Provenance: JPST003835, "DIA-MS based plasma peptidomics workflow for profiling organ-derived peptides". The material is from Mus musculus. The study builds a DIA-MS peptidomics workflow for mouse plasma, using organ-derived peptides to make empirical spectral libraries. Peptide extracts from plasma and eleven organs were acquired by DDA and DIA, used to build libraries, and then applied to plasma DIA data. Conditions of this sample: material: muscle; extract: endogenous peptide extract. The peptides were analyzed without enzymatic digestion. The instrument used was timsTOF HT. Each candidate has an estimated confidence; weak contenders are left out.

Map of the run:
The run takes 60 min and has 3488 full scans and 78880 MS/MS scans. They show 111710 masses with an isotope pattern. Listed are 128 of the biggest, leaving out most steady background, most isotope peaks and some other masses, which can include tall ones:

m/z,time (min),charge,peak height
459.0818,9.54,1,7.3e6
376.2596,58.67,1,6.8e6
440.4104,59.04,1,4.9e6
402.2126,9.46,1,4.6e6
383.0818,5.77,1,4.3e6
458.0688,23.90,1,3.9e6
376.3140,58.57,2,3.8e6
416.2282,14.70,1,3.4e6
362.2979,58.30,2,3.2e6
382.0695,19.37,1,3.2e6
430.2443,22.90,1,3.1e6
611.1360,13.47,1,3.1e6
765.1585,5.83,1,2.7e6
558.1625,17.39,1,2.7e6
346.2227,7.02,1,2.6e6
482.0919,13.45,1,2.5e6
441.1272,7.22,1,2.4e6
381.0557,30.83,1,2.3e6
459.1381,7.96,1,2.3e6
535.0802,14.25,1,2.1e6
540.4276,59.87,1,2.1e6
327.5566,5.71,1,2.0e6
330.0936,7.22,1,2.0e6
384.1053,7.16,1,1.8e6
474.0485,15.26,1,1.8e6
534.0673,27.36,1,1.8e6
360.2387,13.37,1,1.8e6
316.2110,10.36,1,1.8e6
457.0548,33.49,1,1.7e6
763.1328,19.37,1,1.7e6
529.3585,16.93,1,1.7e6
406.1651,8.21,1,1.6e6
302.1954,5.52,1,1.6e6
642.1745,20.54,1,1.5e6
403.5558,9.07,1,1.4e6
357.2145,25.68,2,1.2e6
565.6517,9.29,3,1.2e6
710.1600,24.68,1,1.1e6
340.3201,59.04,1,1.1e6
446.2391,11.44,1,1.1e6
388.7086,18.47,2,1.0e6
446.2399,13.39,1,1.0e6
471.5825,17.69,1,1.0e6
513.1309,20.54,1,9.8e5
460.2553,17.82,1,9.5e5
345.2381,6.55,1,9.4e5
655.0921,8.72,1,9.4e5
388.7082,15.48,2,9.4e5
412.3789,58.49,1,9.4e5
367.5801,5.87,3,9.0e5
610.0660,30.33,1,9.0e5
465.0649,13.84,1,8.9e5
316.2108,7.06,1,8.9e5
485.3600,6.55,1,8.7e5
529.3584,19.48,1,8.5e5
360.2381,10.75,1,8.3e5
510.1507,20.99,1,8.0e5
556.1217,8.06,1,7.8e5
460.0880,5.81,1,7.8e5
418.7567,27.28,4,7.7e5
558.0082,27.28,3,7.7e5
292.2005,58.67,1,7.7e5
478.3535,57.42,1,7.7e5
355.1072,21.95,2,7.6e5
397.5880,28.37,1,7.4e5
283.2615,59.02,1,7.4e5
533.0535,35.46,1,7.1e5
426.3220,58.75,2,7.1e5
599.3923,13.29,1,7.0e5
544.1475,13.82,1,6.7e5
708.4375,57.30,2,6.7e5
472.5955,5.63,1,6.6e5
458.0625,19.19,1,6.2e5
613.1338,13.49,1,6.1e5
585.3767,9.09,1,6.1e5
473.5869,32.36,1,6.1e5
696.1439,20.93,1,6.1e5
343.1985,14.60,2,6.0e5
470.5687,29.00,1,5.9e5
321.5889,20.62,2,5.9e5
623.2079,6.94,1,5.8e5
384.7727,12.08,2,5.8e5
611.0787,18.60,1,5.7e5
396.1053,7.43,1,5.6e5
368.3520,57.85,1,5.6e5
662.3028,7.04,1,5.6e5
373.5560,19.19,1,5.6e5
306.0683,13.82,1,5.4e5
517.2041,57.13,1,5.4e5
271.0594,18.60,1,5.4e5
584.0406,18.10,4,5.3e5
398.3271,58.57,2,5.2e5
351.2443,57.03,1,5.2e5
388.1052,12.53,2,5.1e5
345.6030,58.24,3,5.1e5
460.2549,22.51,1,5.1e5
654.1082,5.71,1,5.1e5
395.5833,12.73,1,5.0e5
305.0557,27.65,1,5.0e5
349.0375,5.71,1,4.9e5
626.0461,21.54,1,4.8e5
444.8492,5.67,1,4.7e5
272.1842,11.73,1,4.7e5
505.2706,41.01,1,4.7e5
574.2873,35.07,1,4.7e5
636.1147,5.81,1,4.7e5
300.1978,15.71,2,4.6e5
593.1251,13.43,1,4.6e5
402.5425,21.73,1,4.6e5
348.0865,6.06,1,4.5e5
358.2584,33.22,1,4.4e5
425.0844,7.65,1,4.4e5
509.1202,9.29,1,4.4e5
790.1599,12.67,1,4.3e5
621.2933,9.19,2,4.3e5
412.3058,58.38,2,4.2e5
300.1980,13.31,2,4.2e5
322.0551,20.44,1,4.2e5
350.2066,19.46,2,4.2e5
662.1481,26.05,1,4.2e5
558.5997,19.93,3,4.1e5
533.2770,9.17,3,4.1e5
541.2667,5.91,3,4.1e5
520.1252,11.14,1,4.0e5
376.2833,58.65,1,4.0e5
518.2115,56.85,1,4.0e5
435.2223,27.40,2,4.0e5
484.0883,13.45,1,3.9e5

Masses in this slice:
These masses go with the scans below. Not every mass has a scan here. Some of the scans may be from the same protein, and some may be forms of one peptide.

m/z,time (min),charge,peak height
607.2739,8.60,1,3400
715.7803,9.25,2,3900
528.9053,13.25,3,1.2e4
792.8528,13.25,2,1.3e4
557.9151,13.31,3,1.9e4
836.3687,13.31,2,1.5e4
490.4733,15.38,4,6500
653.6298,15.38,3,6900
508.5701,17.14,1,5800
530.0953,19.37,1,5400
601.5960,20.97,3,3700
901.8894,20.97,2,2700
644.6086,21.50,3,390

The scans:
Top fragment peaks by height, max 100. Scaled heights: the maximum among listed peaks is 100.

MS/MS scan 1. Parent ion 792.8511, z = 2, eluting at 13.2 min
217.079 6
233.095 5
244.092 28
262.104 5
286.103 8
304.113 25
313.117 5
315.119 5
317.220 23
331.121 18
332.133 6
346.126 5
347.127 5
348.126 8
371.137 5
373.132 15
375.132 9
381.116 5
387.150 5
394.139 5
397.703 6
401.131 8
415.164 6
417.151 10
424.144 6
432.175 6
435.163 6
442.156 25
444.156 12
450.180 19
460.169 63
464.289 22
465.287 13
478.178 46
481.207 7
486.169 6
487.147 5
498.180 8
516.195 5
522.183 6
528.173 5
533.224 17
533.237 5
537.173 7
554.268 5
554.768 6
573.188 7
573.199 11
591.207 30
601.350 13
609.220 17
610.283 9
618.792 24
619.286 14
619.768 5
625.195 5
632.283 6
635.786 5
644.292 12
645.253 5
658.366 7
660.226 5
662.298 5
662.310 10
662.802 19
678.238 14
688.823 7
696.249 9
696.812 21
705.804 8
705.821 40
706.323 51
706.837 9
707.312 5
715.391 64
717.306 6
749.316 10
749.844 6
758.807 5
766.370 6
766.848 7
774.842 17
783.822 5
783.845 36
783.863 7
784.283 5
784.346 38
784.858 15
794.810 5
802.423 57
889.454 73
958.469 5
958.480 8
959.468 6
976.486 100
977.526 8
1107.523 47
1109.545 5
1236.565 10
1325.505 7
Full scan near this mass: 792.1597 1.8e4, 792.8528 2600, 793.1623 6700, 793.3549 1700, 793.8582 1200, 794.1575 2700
Candidate: SSSSEMSSSGGHFGLK
Assignment confidence: 0.99
Protein: Seminal vesicle secretory protein 5 (Svs5, P30933)
Peak labels:
244.092 → b3-H2O
262.104 → b3
286.103 → int SSE-H2O
304.113 → int SSE
317.220 → y3
331.121 → b4-H2O
450.180 → a5
460.169 → b5-H2O
464.289 → y4
478.178 → b5
554.268 → y11²⁺
554.768 → y11²⁺ 13C
591.207 → b6-H2O
601.350 → y5
609.220 → b6
610.283 → y12-NH3²⁺
618.792 → y12²⁺
658.366 → y6
662.298 → y13²⁺
678.238 → b7-H2O
696.249 → b7
696.812 → y14-H2O²⁺
705.821 → y14²⁺
706.323 → y14²⁺ 13C
715.391 → y7
783.845 → precursor-H2O²⁺
784.346 → precursor-NH3²⁺
802.423 → y8
889.454 → y9
958.480 → y10-H2O
959.468 → y10-NH3
976.486 → y10
1107.523 → y11
1236.565 → y12
1325.505 → b14

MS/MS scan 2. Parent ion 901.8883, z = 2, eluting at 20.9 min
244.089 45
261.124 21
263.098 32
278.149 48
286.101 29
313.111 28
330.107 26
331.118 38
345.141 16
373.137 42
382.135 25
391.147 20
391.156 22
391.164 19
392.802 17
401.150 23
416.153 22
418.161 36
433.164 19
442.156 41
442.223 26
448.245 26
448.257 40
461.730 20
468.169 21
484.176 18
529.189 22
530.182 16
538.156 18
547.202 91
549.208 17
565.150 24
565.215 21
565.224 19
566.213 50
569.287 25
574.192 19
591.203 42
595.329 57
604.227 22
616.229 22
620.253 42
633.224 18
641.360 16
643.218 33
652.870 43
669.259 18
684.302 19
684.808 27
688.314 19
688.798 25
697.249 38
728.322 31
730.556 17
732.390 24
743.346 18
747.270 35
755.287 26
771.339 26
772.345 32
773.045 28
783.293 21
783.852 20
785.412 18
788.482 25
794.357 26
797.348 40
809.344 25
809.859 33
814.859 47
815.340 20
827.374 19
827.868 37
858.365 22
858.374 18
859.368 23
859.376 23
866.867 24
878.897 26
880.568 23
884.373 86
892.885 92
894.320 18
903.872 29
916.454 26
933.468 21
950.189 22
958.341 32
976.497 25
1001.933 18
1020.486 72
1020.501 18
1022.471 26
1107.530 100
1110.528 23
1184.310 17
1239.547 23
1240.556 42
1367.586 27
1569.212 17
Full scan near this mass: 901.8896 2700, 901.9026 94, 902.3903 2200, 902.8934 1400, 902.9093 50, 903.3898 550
Relative to scan 1, the neutral mass is about 218.07 Da heavier. Shifted by that mass, divided by the ion's charge: that scan's y7 to 933.468 (y9 here), y8 to 1020.486 (y10 here), y9 to 1107.530 (y11 here), y13²⁺ to 771.339 (y15²⁺ here), y14²⁺ to 814.859 (y16²⁺ here).
Candidate: SSSSSEMSSSGGHFGLKM
Assignment confidence: 0.99
Protein: Seminal vesicle secretory protein 5 (Svs5, P30933)
Peak labels:
244.089 → b3-H2O
261.124 → y2-NH3
278.149 → y2
391.147 → int SSSE
418.161 → b5-H2O
448.257 → y4
547.202 → b6-H2O
565.215 → b6
595.329 → y5
669.259 → b14-H2O²⁺
684.302 → y13²⁺
684.808 → y13²⁺ 13C
732.390 → y6
755.287 → a8
771.339 → y15²⁺
783.293 → b8
814.859 → y16²⁺
827.374 → b17²⁺
827.868 → b17²⁺ 13C
858.374 → y17²⁺
892.885 → precursor-H2O²⁺
933.468 → y9
1020.486 → y10
1107.530 → y11
1367.586 → y13

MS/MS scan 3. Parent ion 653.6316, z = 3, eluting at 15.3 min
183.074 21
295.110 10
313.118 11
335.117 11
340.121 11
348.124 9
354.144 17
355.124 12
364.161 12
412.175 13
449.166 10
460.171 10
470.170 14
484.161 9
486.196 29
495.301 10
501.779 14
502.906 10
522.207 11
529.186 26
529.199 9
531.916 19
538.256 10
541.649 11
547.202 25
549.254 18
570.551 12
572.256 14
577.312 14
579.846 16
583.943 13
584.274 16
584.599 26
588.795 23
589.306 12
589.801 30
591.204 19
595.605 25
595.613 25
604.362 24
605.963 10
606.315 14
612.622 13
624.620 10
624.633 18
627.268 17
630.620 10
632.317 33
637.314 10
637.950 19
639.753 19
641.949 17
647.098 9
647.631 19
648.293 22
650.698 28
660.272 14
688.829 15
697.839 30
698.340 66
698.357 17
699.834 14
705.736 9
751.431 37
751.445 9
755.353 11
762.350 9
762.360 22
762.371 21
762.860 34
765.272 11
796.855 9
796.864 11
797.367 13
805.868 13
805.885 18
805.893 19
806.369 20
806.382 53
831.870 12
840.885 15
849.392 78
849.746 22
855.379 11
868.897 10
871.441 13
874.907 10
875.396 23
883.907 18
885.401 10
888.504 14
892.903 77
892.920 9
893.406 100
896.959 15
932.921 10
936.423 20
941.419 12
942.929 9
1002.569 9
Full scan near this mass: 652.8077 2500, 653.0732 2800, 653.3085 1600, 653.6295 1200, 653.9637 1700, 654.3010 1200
Against scan 2, this peptide measures about 156.11 Da heavier. Moved by the same mass, divided by the ion's charge: that scan's y4 to 604.362 (y5 here), y5 to 751.431 (y6 here), y13²⁺ to 762.360 (y14²⁺ here), y15²⁺ to 849.392 (y16²⁺ here), y16²⁺ to 892.903 (y17²⁺ here).
Candidate: SSSSSEMSSSGGHFGLKMR
Assignment confidence: 0.99
Protein: Seminal vesicle secretory protein 5 (Svs5, P30933)
Peak labels:
348.124 → int SEM
547.202 → b6-H2O
588.795 → y11²⁺
595.605 → y17³⁺
604.362 → y5
624.620 → y18³⁺
632.317 → y12²⁺
647.631 → precursor-H2O³⁺
688.829 → y13-H2O²⁺
697.839 → y13²⁺
751.431 → y6
762.360 → y14²⁺
762.860 → y14²⁺ 13C
765.272 → b8-H2O
796.864 → y15-H2O²⁺
797.367 → y15-NH3²⁺
805.868 → y15²⁺
806.369 → y15²⁺ 13C
840.885 → y16-NH3²⁺
849.392 → y16²⁺
883.907 → y17-H2O²⁺
892.903 → y17²⁺
893.406 → y17²⁺ 13C
936.423 → y18²⁺

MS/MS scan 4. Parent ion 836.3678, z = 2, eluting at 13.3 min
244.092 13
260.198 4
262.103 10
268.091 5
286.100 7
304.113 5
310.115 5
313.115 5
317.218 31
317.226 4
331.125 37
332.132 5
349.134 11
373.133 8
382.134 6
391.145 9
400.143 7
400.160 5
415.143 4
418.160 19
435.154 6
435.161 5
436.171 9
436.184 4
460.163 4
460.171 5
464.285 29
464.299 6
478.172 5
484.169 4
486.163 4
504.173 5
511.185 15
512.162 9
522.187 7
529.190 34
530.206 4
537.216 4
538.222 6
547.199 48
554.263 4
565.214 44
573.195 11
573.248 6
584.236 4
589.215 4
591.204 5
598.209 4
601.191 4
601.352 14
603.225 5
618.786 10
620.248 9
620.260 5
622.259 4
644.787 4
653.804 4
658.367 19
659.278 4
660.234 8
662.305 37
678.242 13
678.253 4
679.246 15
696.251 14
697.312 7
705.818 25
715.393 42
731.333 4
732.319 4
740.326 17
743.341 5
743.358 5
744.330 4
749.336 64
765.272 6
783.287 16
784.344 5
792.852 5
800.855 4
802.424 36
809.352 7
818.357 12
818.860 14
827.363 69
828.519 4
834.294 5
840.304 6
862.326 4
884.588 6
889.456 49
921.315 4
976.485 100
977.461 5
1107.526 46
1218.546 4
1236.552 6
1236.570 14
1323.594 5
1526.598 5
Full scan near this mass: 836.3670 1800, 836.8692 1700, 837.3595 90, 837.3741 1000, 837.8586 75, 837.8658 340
Against scan 1, the neutral mass is about 87.03 Da heavier. Shared peaks include that scan's y9, y10, y11, y11²⁺, y12, y12²⁺, y13²⁺ and y14²⁺. Moved by the same mass: scan 1's b5 to 565.214 (b6 here), b6 to 696.251 (b7 here), b7 to 783.287 (b8 here).
Candidate: SSSSSEMSSSGGHFGLK
Assignment confidence: 0.99
Protein: Seminal vesicle secretory protein 5 (Svs5, P30933)
Peak labels:
244.092 → b3-H2O
260.198 → y2
262.103 → b3
304.113 → int SSE
317.218 → y3
331.125 → b4-H2O
349.134 → b4
391.145 → int SSSE
418.160 → b5-H2O
435.154 → int SSEM
436.171 → b5
464.285 → y4
537.216 → a6
547.199 → b6-H2O
554.263 → y11²⁺
565.214 → b6
601.352 → y5
618.786 → y12²⁺
658.367 → y6
662.305 → y13²⁺
678.242 → b7-H2O
678.253 → b14²⁺
696.251 → b7
697.312 → y14-NH3²⁺
705.818 → y14²⁺
715.393 → y7
740.326 → y15-H2O²⁺
749.336 → y15²⁺
765.272 → b8-H2O
783.287 → b8
784.344 → y16-NH3²⁺
792.852 → y16²⁺
802.424 → y8
827.363 → precursor-H2O²⁺
889.456 → y9
976.485 → y10
1107.526 → y11
1218.546 → y12-H2O
1236.570 → y12
1323.594 → y13

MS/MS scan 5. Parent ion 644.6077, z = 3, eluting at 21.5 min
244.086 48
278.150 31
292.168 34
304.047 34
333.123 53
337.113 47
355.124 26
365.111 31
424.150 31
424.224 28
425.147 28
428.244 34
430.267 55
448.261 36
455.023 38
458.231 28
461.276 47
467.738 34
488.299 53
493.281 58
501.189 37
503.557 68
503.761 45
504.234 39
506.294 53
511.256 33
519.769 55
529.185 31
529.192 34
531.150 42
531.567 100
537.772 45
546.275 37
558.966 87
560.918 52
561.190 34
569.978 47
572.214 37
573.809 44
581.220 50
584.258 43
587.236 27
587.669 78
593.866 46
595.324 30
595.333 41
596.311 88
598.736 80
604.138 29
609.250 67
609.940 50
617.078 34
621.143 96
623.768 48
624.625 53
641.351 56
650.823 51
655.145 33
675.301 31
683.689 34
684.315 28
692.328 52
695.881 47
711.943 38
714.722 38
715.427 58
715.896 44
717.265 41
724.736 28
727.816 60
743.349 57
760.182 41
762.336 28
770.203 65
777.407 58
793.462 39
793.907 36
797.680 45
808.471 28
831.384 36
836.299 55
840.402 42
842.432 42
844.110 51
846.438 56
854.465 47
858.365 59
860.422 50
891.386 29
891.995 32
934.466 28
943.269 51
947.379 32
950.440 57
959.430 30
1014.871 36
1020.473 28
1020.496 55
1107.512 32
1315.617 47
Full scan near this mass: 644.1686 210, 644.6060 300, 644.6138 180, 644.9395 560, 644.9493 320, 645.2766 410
Relative to scan 2, the neutral mass is about 129.04 Da heavier. Shared peaks include that scan's y2, y4, y5, y10, y11, y13²⁺ and y17²⁺.
Candidate: ESSSSSEMSSSGGHFGLKM
Assignment confidence: 0.90
Protein: Seminal vesicle secretory protein 5 (Svs5, P30933)
Peak labels:
278.150 → y2
448.261 → y4
458.231 → y9-H2O²⁺
595.324 → y5
675.301 → y13-H2O²⁺
684.315 → y13²⁺
727.816 → y14²⁺
762.336 → y15-H2O²⁺
846.438 → y8
858.365 → y17²⁺
1020.496 → y10
1107.512 → y11

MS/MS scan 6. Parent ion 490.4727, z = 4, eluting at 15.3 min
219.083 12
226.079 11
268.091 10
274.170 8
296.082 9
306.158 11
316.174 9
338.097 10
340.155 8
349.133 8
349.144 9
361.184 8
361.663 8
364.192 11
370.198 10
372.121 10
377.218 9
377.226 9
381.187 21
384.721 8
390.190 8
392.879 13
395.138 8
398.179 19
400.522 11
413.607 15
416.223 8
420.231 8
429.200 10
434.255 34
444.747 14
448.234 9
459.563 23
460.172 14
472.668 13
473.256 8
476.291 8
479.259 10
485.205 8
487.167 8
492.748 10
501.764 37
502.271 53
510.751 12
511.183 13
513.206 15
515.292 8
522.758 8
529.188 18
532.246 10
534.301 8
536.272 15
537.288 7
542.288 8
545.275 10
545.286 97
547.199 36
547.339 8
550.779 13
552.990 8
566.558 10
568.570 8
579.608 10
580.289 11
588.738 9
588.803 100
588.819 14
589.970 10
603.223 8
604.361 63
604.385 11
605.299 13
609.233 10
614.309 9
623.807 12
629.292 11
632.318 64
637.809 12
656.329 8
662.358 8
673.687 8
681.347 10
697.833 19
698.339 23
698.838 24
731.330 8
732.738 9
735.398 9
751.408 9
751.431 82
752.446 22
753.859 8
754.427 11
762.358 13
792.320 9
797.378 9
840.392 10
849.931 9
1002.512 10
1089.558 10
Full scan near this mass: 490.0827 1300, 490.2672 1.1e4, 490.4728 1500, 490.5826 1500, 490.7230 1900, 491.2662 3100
Same neutral mass as scan 3, at another charge and at about the same time. Shared peaks include that scan's y5, y6, y11²⁺, y12²⁺, y13²⁺ and y14²⁺.
Candidate: SSSSSEMSSSGGHFGLKMR
Assignment confidence: 0.99
Protein: Seminal vesicle secretory protein 5 (Svs5, P30933)
Peak labels:
274.170 → y4²⁺
306.158 → y2
349.133 → b4
434.255 → y3
444.747 → y7²⁺
473.256 → y8²⁺
501.764 → y9²⁺
536.272 → y10-H2O²⁺
545.286 → y10²⁺
547.199 → b6-H2O
547.339 → y4
580.289 → y11-NH3²⁺
588.803 → y11²⁺
604.361 → y5
623.807 → y12-NH3²⁺
632.318 → y12²⁺
697.833 → y13²⁺
698.339 → y13²⁺ 13C
698.838 → y13²⁺ 13C2
751.431 → y6
753.859 → y14-NH3²⁺
762.358 → y14²⁺
840.392 → y16-H2O²⁺
1002.512 → y9
1089.558 → y10

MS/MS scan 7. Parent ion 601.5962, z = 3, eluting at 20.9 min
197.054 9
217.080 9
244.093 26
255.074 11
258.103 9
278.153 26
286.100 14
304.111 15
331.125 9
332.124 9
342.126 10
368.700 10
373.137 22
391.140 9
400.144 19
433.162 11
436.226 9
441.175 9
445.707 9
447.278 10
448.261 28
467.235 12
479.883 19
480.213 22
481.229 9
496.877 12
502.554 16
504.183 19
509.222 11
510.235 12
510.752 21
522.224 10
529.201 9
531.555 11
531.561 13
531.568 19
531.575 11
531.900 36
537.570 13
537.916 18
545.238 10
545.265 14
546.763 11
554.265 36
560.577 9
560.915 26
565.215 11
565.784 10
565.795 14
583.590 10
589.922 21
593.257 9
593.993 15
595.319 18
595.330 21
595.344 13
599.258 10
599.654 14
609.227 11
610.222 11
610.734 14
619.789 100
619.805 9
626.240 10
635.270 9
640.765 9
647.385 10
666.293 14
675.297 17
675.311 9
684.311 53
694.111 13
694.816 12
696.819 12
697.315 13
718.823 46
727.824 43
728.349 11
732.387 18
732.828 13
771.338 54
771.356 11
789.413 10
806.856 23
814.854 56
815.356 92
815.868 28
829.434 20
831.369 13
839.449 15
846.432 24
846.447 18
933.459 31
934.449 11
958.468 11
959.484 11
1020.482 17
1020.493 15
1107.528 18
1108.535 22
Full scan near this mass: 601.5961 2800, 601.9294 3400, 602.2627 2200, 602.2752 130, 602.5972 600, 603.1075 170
The same neutral mass as scan 2, in a different charge state and at about the same time. Shared peaks include scan 2's y5, y6, y9, y10, y11, y13²⁺, y15²⁺ and y16²⁺.
Candidate: SSSSSEMSSSGGHFGLKM
Assignment confidence: 0.99
Protein: Seminal vesicle secretory protein 5 (Svs5, P30933)
Peak labels:
244.093 → b3-H2O
278.153 → y2
331.125 → b4-H2O
448.261 → y4
467.235 → y9²⁺
510.752 → y10²⁺
545.265 → y11-H2O²⁺
554.265 → y11²⁺
565.215 → b6
595.330 → y5
619.789 → y12²⁺
675.297 → y13-H2O²⁺
684.311 → y13²⁺
718.823 → y14-H2O²⁺
727.824 → y14²⁺
732.387 → y6
771.338 → y15²⁺
789.413 → y7
814.854 → y16²⁺
815.356 → y16²⁺ 13C
846.432 → y8
933.459 → y9
1020.493 → y10
1107.528 → y11
1108.535 → y11 13C

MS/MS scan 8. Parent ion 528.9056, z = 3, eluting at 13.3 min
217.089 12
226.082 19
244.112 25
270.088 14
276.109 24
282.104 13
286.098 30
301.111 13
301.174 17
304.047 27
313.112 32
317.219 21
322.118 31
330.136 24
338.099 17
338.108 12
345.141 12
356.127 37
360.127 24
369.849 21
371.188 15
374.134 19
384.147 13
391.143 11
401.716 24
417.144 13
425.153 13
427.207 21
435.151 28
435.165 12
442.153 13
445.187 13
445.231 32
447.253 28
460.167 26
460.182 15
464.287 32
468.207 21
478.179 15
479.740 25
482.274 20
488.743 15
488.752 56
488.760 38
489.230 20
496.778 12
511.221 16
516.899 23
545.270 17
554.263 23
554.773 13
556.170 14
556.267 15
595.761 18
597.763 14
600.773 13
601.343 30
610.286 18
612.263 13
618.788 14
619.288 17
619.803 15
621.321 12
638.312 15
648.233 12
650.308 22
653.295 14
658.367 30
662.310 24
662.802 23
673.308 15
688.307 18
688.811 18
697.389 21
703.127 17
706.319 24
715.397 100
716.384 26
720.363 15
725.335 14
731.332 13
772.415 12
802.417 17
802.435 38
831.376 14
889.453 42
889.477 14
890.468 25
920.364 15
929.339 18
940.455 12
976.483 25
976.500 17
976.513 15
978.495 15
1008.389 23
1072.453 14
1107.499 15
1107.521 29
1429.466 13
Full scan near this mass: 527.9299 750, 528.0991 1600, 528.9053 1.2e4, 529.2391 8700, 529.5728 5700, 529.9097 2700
Same neutral mass as scan 1, in a different charge state and at about the same time. Shared peaks include that scan's y7, y8, y9, y10, y11, y11²⁺, y12²⁺ and y13²⁺.
Candidate: SSSSEMSSSGGHFGLK
Assignment confidence: 0.99
Protein: Seminal vesicle secretory protein 5 (Svs5, P30933)
Peak labels:
301.174 → y5²⁺
317.219 → y3
391.143 → int SSSE
401.716 → y8²⁺
435.151 → int SSEM
445.231 → y9²⁺
447.253 → y4-NH3
460.167 → b5-H2O
464.287 → y4
478.179 → b5
479.740 → y10-H2O²⁺
488.743 → y10²⁺
545.270 → y11-H2O²⁺
554.263 → y11²⁺
601.343 → y5
610.286 → y12-NH3²⁺
618.788 → y12²⁺
619.288 → y12²⁺ 13C
653.295 → y13-H2O²⁺
658.367 → y6
662.310 → y13²⁺
715.397 → y7
802.417 → y8
889.453 → y9
976.483 → y10
1107.521 → y11

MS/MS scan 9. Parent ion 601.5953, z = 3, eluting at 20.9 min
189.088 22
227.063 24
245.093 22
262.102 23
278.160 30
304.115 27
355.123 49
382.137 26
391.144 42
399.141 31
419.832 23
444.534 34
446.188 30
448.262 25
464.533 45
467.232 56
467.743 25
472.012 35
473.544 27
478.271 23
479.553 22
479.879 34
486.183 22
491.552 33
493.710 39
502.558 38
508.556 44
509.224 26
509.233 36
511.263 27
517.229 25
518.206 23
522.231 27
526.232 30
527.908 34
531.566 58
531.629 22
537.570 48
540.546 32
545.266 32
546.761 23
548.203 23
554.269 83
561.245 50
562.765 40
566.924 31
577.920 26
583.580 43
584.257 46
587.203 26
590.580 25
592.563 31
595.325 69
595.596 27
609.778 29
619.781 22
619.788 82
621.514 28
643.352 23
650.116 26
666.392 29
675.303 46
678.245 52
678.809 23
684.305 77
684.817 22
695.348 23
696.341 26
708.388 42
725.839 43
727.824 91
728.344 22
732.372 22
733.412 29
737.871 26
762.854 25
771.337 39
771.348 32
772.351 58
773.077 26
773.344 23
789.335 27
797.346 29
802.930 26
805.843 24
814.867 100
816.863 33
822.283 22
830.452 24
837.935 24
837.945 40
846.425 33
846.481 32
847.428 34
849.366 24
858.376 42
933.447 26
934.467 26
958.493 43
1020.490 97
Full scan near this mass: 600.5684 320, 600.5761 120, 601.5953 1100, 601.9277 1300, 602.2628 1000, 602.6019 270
Same neutral mass as scan 2, at another charge and at about the same time. Recurring here: that scan's y4, y5, y9, y10, y13²⁺, y15²⁺, y16²⁺ and y17²⁺.
Candidate: SSSSSEMSSSGGHFGLKM
Assignment confidence: 0.99
Protein: Seminal vesicle secretory protein 5 (Svs5, P30933)
Peak labels:
262.102 → b3
304.115 → int SSE
391.144 → int SSSE
448.262 → y4
467.232 → y9²⁺
545.266 → y11-H2O²⁺
554.269 → y11²⁺
595.325 → y5
595.596 → precursor-H2O³⁺
619.788 → y12²⁺
675.303 → y13-H2O²⁺
678.245 → b7-H2O
684.305 → y13²⁺
727.824 → y14²⁺
732.372 → y6
771.337 → y15²⁺
805.843 → y16-H2O²⁺
814.867 → y16²⁺
846.425 → y8
847.428 → y8 13C
849.366 → y17-H2O²⁺
858.376 → y17²⁺
933.447 → y9
1020.490 → y10

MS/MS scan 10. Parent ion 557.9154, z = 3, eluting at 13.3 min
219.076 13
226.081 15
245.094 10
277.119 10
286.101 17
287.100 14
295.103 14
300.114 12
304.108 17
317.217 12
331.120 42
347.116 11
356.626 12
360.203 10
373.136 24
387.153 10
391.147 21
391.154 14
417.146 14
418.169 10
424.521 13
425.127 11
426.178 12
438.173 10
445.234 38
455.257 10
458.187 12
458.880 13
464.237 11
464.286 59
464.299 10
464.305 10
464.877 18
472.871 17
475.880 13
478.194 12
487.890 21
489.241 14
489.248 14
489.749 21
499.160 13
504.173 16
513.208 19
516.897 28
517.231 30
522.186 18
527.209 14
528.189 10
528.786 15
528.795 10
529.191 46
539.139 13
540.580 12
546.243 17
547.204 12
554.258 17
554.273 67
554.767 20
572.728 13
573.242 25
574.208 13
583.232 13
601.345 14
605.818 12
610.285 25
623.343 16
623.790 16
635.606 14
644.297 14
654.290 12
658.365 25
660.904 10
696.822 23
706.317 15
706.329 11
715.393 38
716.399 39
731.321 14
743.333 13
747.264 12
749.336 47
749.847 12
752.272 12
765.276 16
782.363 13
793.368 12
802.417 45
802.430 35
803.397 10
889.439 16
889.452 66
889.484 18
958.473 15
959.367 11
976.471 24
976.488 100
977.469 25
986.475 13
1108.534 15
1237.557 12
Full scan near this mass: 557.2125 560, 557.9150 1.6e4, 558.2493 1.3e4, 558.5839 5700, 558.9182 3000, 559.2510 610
Same neutral mass as scan 4, at another charge and at about the same time. Shared peaks include that scan's y5, y6, y7, y8, y9, y10, y11²⁺ and y15²⁺.
Candidate: SSSSSEMSSSGGHFGLK
Assignment confidence: 0.99
Protein: Seminal vesicle secretory protein 5 (Svs5, P30933)
Peak labels:
317.217 → y3
331.120 → b4-H2O
391.147 → int SSSE
445.234 → y9²⁺
464.286 → y4
547.204 → b6-H2O
554.273 → y11²⁺
601.345 → y5
610.285 → y12-NH3²⁺
658.365 → y6
696.822 → y14-H2O²⁺
715.393 → y7
749.336 → y15²⁺
765.276 → b8-H2O
802.417 → y8
889.452 → y9
958.473 → y10-H2O
976.488 → y10

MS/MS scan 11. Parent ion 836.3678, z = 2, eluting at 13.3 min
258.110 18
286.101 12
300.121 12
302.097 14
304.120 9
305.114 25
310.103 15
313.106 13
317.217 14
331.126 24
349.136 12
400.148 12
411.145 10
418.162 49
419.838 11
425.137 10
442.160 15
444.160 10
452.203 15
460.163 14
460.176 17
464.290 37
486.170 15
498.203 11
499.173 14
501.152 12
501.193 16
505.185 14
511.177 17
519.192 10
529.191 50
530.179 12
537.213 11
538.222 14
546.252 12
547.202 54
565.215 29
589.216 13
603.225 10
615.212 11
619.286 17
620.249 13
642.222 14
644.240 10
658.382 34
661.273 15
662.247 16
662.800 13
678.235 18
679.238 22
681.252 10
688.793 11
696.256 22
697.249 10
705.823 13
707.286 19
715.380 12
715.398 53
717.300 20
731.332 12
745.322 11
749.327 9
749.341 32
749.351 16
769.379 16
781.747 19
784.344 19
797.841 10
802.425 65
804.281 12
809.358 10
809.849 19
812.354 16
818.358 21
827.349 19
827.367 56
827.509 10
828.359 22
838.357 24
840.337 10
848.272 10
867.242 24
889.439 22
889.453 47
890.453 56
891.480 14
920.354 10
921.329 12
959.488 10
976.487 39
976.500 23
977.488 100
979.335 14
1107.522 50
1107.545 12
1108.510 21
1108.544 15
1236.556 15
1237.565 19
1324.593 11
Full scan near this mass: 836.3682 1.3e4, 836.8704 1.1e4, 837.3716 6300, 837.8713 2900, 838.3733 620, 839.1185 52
Same precursor as scan 4 and at about the same time. Shared peaks include scan 4's y7, y8, y9, y10, y11, y12, y14²⁺ and y15²⁺.
Candidate: SSSSSEMSSSGGHFGLK
Assignment confidence: 0.99
Protein: Seminal vesicle secretory protein 5 (Svs5, P30933)
Peak labels:
317.217 → y3
331.126 → b4-H2O
349.136 → b4
418.162 → b5-H2O
464.290 → y4
537.213 → a6
547.202 → b6-H2O
565.215 → b6
678.235 → b7-H2O
696.256 → b7
705.823 → y14²⁺
715.380 → y7
749.341 → y15²⁺
784.344 → y16-NH3²⁺
802.425 → y8
827.367 → precursor-H2O²⁺
889.453 → y9
976.487 → y10
1107.522 → y11
1236.556 → y12
1237.565 → y12 13C

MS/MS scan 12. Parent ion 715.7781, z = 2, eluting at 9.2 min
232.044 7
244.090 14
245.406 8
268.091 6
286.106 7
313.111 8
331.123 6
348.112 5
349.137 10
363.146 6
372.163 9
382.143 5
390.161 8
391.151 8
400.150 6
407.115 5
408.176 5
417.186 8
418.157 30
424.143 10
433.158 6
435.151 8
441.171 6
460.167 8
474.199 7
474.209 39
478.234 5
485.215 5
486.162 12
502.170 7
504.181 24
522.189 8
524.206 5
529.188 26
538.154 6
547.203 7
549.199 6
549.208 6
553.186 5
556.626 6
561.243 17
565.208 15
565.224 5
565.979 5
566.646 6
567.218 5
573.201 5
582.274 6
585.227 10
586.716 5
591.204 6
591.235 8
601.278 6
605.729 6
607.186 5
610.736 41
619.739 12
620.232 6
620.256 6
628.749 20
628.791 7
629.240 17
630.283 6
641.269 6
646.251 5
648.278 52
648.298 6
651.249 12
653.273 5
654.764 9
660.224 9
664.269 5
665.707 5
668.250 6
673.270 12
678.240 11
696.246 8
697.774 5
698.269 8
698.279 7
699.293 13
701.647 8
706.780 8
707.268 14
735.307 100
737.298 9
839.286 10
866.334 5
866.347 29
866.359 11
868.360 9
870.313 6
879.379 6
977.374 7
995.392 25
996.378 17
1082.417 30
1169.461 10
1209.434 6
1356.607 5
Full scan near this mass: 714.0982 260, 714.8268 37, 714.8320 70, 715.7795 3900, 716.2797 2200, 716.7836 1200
Compared with scan 4, the neutral mass is about 241.18 Da lighter. Recurring here: scan 4's b4, b6 and b7. Moved by the same mass: that scan's y6 to 417.186 (y4 here), y7 to 474.209 (y5 here), y8 to 561.243 (y6 here), y9 to 648.278 (y7 here), y10 to 735.307 (y8 here).
Candidate: SSSSSEMSSSGGHFG
Assignment confidence: 0.99
Protein: Seminal vesicle secretory protein 5 (Svs5, P30933)
Peak labels:
244.090 → b3-H2O
331.123 → b4-H2O
349.137 → b4
417.186 → y4
418.157 → b5-H2O
474.209 → y5
547.203 → b6-H2O
561.243 → y6
565.208 → b6
585.227 → y12²⁺
619.739 → y13-H2O²⁺
628.749 → y13²⁺
648.278 → y7
678.240 → b7-H2O
696.246 → b7
706.780 → precursor-H2O²⁺
707.268 → precursor-NH3²⁺
735.307 → y8
866.347 → y9
870.313 → b9
977.374 → y10-H2O
995.392 → y10
1082.417 → y11
1169.461 → y12

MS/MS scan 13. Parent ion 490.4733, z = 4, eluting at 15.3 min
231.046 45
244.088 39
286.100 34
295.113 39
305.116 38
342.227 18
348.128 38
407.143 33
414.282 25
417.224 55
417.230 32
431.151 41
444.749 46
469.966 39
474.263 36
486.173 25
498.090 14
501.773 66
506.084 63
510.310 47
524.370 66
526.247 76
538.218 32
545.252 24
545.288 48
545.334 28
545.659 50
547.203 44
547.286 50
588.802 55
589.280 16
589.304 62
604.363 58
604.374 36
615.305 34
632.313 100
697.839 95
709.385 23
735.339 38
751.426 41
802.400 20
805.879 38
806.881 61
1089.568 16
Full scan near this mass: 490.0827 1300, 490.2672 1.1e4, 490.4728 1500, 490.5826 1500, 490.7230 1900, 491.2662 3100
The same precursor as scan 6 and at about the same time. Recurring here: that scan's y6, y7²⁺, y9²⁺, y10, y10²⁺, y11²⁺, y12²⁺ and y13²⁺.
Candidate: SSSSSEMSSSGGHFGLKMR
Assignment confidence: 0.99
Protein: Seminal vesicle secretory protein 5 (Svs5, P30933)
Peak labels:
417.230 → y3-NH3
444.749 → y7²⁺
501.773 → y9²⁺
545.288 → y10²⁺
547.203 → b6-H2O
588.802 → y11²⁺
589.304 → y11²⁺ 13C
604.363 → y5
632.313 → y12²⁺
697.839 → y13²⁺
751.426 → y6
805.879 → y15²⁺
1089.568 → y10

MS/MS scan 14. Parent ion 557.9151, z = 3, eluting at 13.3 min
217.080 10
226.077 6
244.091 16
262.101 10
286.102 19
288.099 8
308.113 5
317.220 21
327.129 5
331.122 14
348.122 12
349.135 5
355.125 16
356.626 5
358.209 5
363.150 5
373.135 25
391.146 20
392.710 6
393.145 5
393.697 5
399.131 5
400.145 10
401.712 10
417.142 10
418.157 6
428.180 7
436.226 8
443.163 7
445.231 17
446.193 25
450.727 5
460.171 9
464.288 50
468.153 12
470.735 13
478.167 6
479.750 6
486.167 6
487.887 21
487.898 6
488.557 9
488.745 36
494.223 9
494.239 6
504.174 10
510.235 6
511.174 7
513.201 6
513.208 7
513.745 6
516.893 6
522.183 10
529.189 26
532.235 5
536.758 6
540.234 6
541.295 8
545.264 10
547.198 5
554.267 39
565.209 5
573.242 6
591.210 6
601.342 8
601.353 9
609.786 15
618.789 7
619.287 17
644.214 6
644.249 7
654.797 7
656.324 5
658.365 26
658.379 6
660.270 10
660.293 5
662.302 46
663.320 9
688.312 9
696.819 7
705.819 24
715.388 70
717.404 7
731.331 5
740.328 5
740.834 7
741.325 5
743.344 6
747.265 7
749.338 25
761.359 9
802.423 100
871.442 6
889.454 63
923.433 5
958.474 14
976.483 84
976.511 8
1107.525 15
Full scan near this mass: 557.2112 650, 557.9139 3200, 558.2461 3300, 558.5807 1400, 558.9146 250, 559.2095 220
The same precursor as scan 10 and at about the same time. The peaks in common include scan 10's y6, y7, y8, y9, y9²⁺, y10, y11²⁺ and y15²⁺.
Candidate: SSSSSEMSSSGGHFGLK
Assignment confidence: 0.99
Protein: Seminal vesicle secretory protein 5 (Svs5, P30933)
Peak labels:
217.080 → int SE
244.091 → b3-H2O
262.101 → b3
317.220 → y3
331.122 → b4-H2O
348.122 → int SEM
349.135 → b4
391.146 → int SSSE
392.710 → y8-H2O²⁺
393.145 → int MSSS
401.712 → y8²⁺
418.157 → b5-H2O
436.226 → y9-H2O²⁺
445.231 → y9²⁺
464.288 → y4
488.745 → y10²⁺
545.264 → y11-H2O²⁺
547.198 → b6-H2O
554.267 → y11²⁺
565.209 → b6
601.342 → y5
609.786 → y12-H2O²⁺
618.789 → y12²⁺
658.365 → y6
662.302 → y13²⁺
696.819 → y14-H2O²⁺
705.819 → y14²⁺
715.388 → y7
740.328 → y15-H2O²⁺
740.834 → y15-H2O²⁺ 13C
749.338 → y15²⁺
802.423 → y8
871.442 → y9-H2O
889.454 → y9
958.474 → y10-H2O
976.483 → y10
1107.525 → y11

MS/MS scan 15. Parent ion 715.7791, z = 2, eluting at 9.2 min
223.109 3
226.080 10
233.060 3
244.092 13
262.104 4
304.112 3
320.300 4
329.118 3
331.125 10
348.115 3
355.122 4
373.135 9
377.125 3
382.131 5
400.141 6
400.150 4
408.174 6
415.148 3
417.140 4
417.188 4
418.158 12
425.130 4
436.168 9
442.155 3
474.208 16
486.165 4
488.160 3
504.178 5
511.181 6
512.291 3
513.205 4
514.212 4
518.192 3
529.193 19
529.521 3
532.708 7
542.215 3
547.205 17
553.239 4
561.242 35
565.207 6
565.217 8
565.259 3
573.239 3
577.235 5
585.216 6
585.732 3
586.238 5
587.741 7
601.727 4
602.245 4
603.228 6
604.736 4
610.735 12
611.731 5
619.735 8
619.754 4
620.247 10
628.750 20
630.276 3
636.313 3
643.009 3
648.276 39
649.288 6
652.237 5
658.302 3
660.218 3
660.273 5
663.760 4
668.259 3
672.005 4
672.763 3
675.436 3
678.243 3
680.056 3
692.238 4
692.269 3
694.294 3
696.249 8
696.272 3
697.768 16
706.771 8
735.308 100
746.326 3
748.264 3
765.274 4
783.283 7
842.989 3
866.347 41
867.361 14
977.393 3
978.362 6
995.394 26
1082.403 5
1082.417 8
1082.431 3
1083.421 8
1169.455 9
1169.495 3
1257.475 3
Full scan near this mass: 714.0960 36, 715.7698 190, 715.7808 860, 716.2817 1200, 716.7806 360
Same precursor as scan 12 and at about the same time. Recurring here: scan 12's y6, y7, y8, y9, y10, y11, y12 and y13²⁺.
Candidate: SSSSSEMSSSGGHFG
Assignment confidence: 0.99
Protein: Seminal vesicle secretory protein 5 (Svs5, P30933)
Peak labels:
223.109 → y2
244.092 → b3-H2O
262.104 → b3
304.112 → int SSE
331.125 → b4-H2O
408.174 → a5
417.188 → y4
418.158 → b5-H2O
436.168 → b5
474.208 → y5
532.708 → y11-H2O²⁺
547.205 → b6-H2O
561.242 → y6
565.207 → b6
604.736 → b13²⁺
619.735 → y13-H2O²⁺
628.750 → y13²⁺
648.276 → y7
668.259 → a7
678.243 → b7-H2O
696.249 → b7
706.771 → precursor-H2O²⁺
735.308 → y8
765.274 → b8-H2O
783.283 → b8
866.347 → y9
977.393 → y10-H2O
995.394 → y10
1082.417 → y11
1083.421 → y11 13C
1169.455 → y12

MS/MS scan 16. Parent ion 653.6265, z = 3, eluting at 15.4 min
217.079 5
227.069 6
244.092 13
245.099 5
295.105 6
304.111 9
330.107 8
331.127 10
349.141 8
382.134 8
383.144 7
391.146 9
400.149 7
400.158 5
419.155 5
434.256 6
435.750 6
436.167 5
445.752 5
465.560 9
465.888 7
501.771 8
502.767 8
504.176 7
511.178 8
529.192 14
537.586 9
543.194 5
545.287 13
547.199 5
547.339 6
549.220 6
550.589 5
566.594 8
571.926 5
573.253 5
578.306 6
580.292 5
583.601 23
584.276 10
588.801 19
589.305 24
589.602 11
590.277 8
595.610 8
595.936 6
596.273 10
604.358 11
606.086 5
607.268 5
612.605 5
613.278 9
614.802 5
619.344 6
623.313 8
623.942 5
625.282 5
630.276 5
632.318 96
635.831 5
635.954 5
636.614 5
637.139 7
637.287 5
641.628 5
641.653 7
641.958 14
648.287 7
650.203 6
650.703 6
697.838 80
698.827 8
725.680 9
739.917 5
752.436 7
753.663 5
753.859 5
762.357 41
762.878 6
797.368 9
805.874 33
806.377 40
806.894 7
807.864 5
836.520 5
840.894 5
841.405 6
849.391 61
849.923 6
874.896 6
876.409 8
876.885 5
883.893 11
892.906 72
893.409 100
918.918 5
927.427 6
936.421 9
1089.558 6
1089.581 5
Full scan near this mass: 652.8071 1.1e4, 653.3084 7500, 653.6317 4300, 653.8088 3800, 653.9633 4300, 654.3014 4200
Same neutral mass as scan 6, at another charge and at about the same time. Shared peaks include that scan's y5, y9²⁺, y10, y10²⁺, y11²⁺, y12²⁺, y13²⁺ and y14²⁺.
Candidate: SSSSSEMSSSGGHFGLKMR
Assignment confidence: 0.99
Protein: Seminal vesicle secretory protein 5 (Svs5, P30933)
Peak labels:
244.092 → b3-H2O
331.127 → b4-H2O
391.146 → int SSSE
434.256 → y3
436.167 → b5
501.771 → y9²⁺
545.287 → y10²⁺
547.199 → b6-H2O
547.339 → y4
566.594 → y16³⁺
580.292 → y11-NH3²⁺
588.801 → y11²⁺
589.305 → y11²⁺ 13C
595.610 → y17³⁺
604.358 → y5
623.313 → y12-H2O²⁺
632.318 → y12²⁺
697.838 → y13²⁺
762.357 → y14²⁺
797.368 → y15-NH3²⁺
805.874 → y15²⁺
806.377 → y15²⁺ 13C
849.391 → y16²⁺
892.906 → y17²⁺
893.409 → y17²⁺ 13C
927.427 → y18-H2O²⁺
936.421 → y18²⁺
1089.558 → y10

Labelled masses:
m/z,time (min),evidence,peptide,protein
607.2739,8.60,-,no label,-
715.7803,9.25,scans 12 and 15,SSSSSEMSSSGGHFG,Svs5
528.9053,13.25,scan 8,SSSSEMSSSGGHFGLK,Svs5
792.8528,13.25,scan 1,SSSSEMSSSGGHFGLK,Svs5
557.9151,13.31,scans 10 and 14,SSSSSEMSSSGGHFGLK,Svs5
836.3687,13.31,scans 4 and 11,SSSSSEMSSSGGHFGLK,Svs5
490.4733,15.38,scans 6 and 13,SSSSSEMSSSGGHFGLKMR,Svs5
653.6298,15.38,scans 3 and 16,SSSSSEMSSSGGHFGLKMR,Svs5
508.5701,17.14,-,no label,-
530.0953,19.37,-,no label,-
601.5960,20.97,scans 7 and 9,SSSSSEMSSSGGHFGLKM,Svs5
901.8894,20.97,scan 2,SSSSSEMSSSGGHFGLKM,Svs5
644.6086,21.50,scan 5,ESSSSSEMSSSGGHFGLKM,Svs5

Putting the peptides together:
- Scans 1, 2, 3, 4, 5, 6, 7, 8, 9, 10, 11, 12, 13, 14, 15 and 16: 6 peptides of Seminal vesicle secretory protein 5 (Svs5, P30933). These scans cover residues 82-101 of its 122 residues.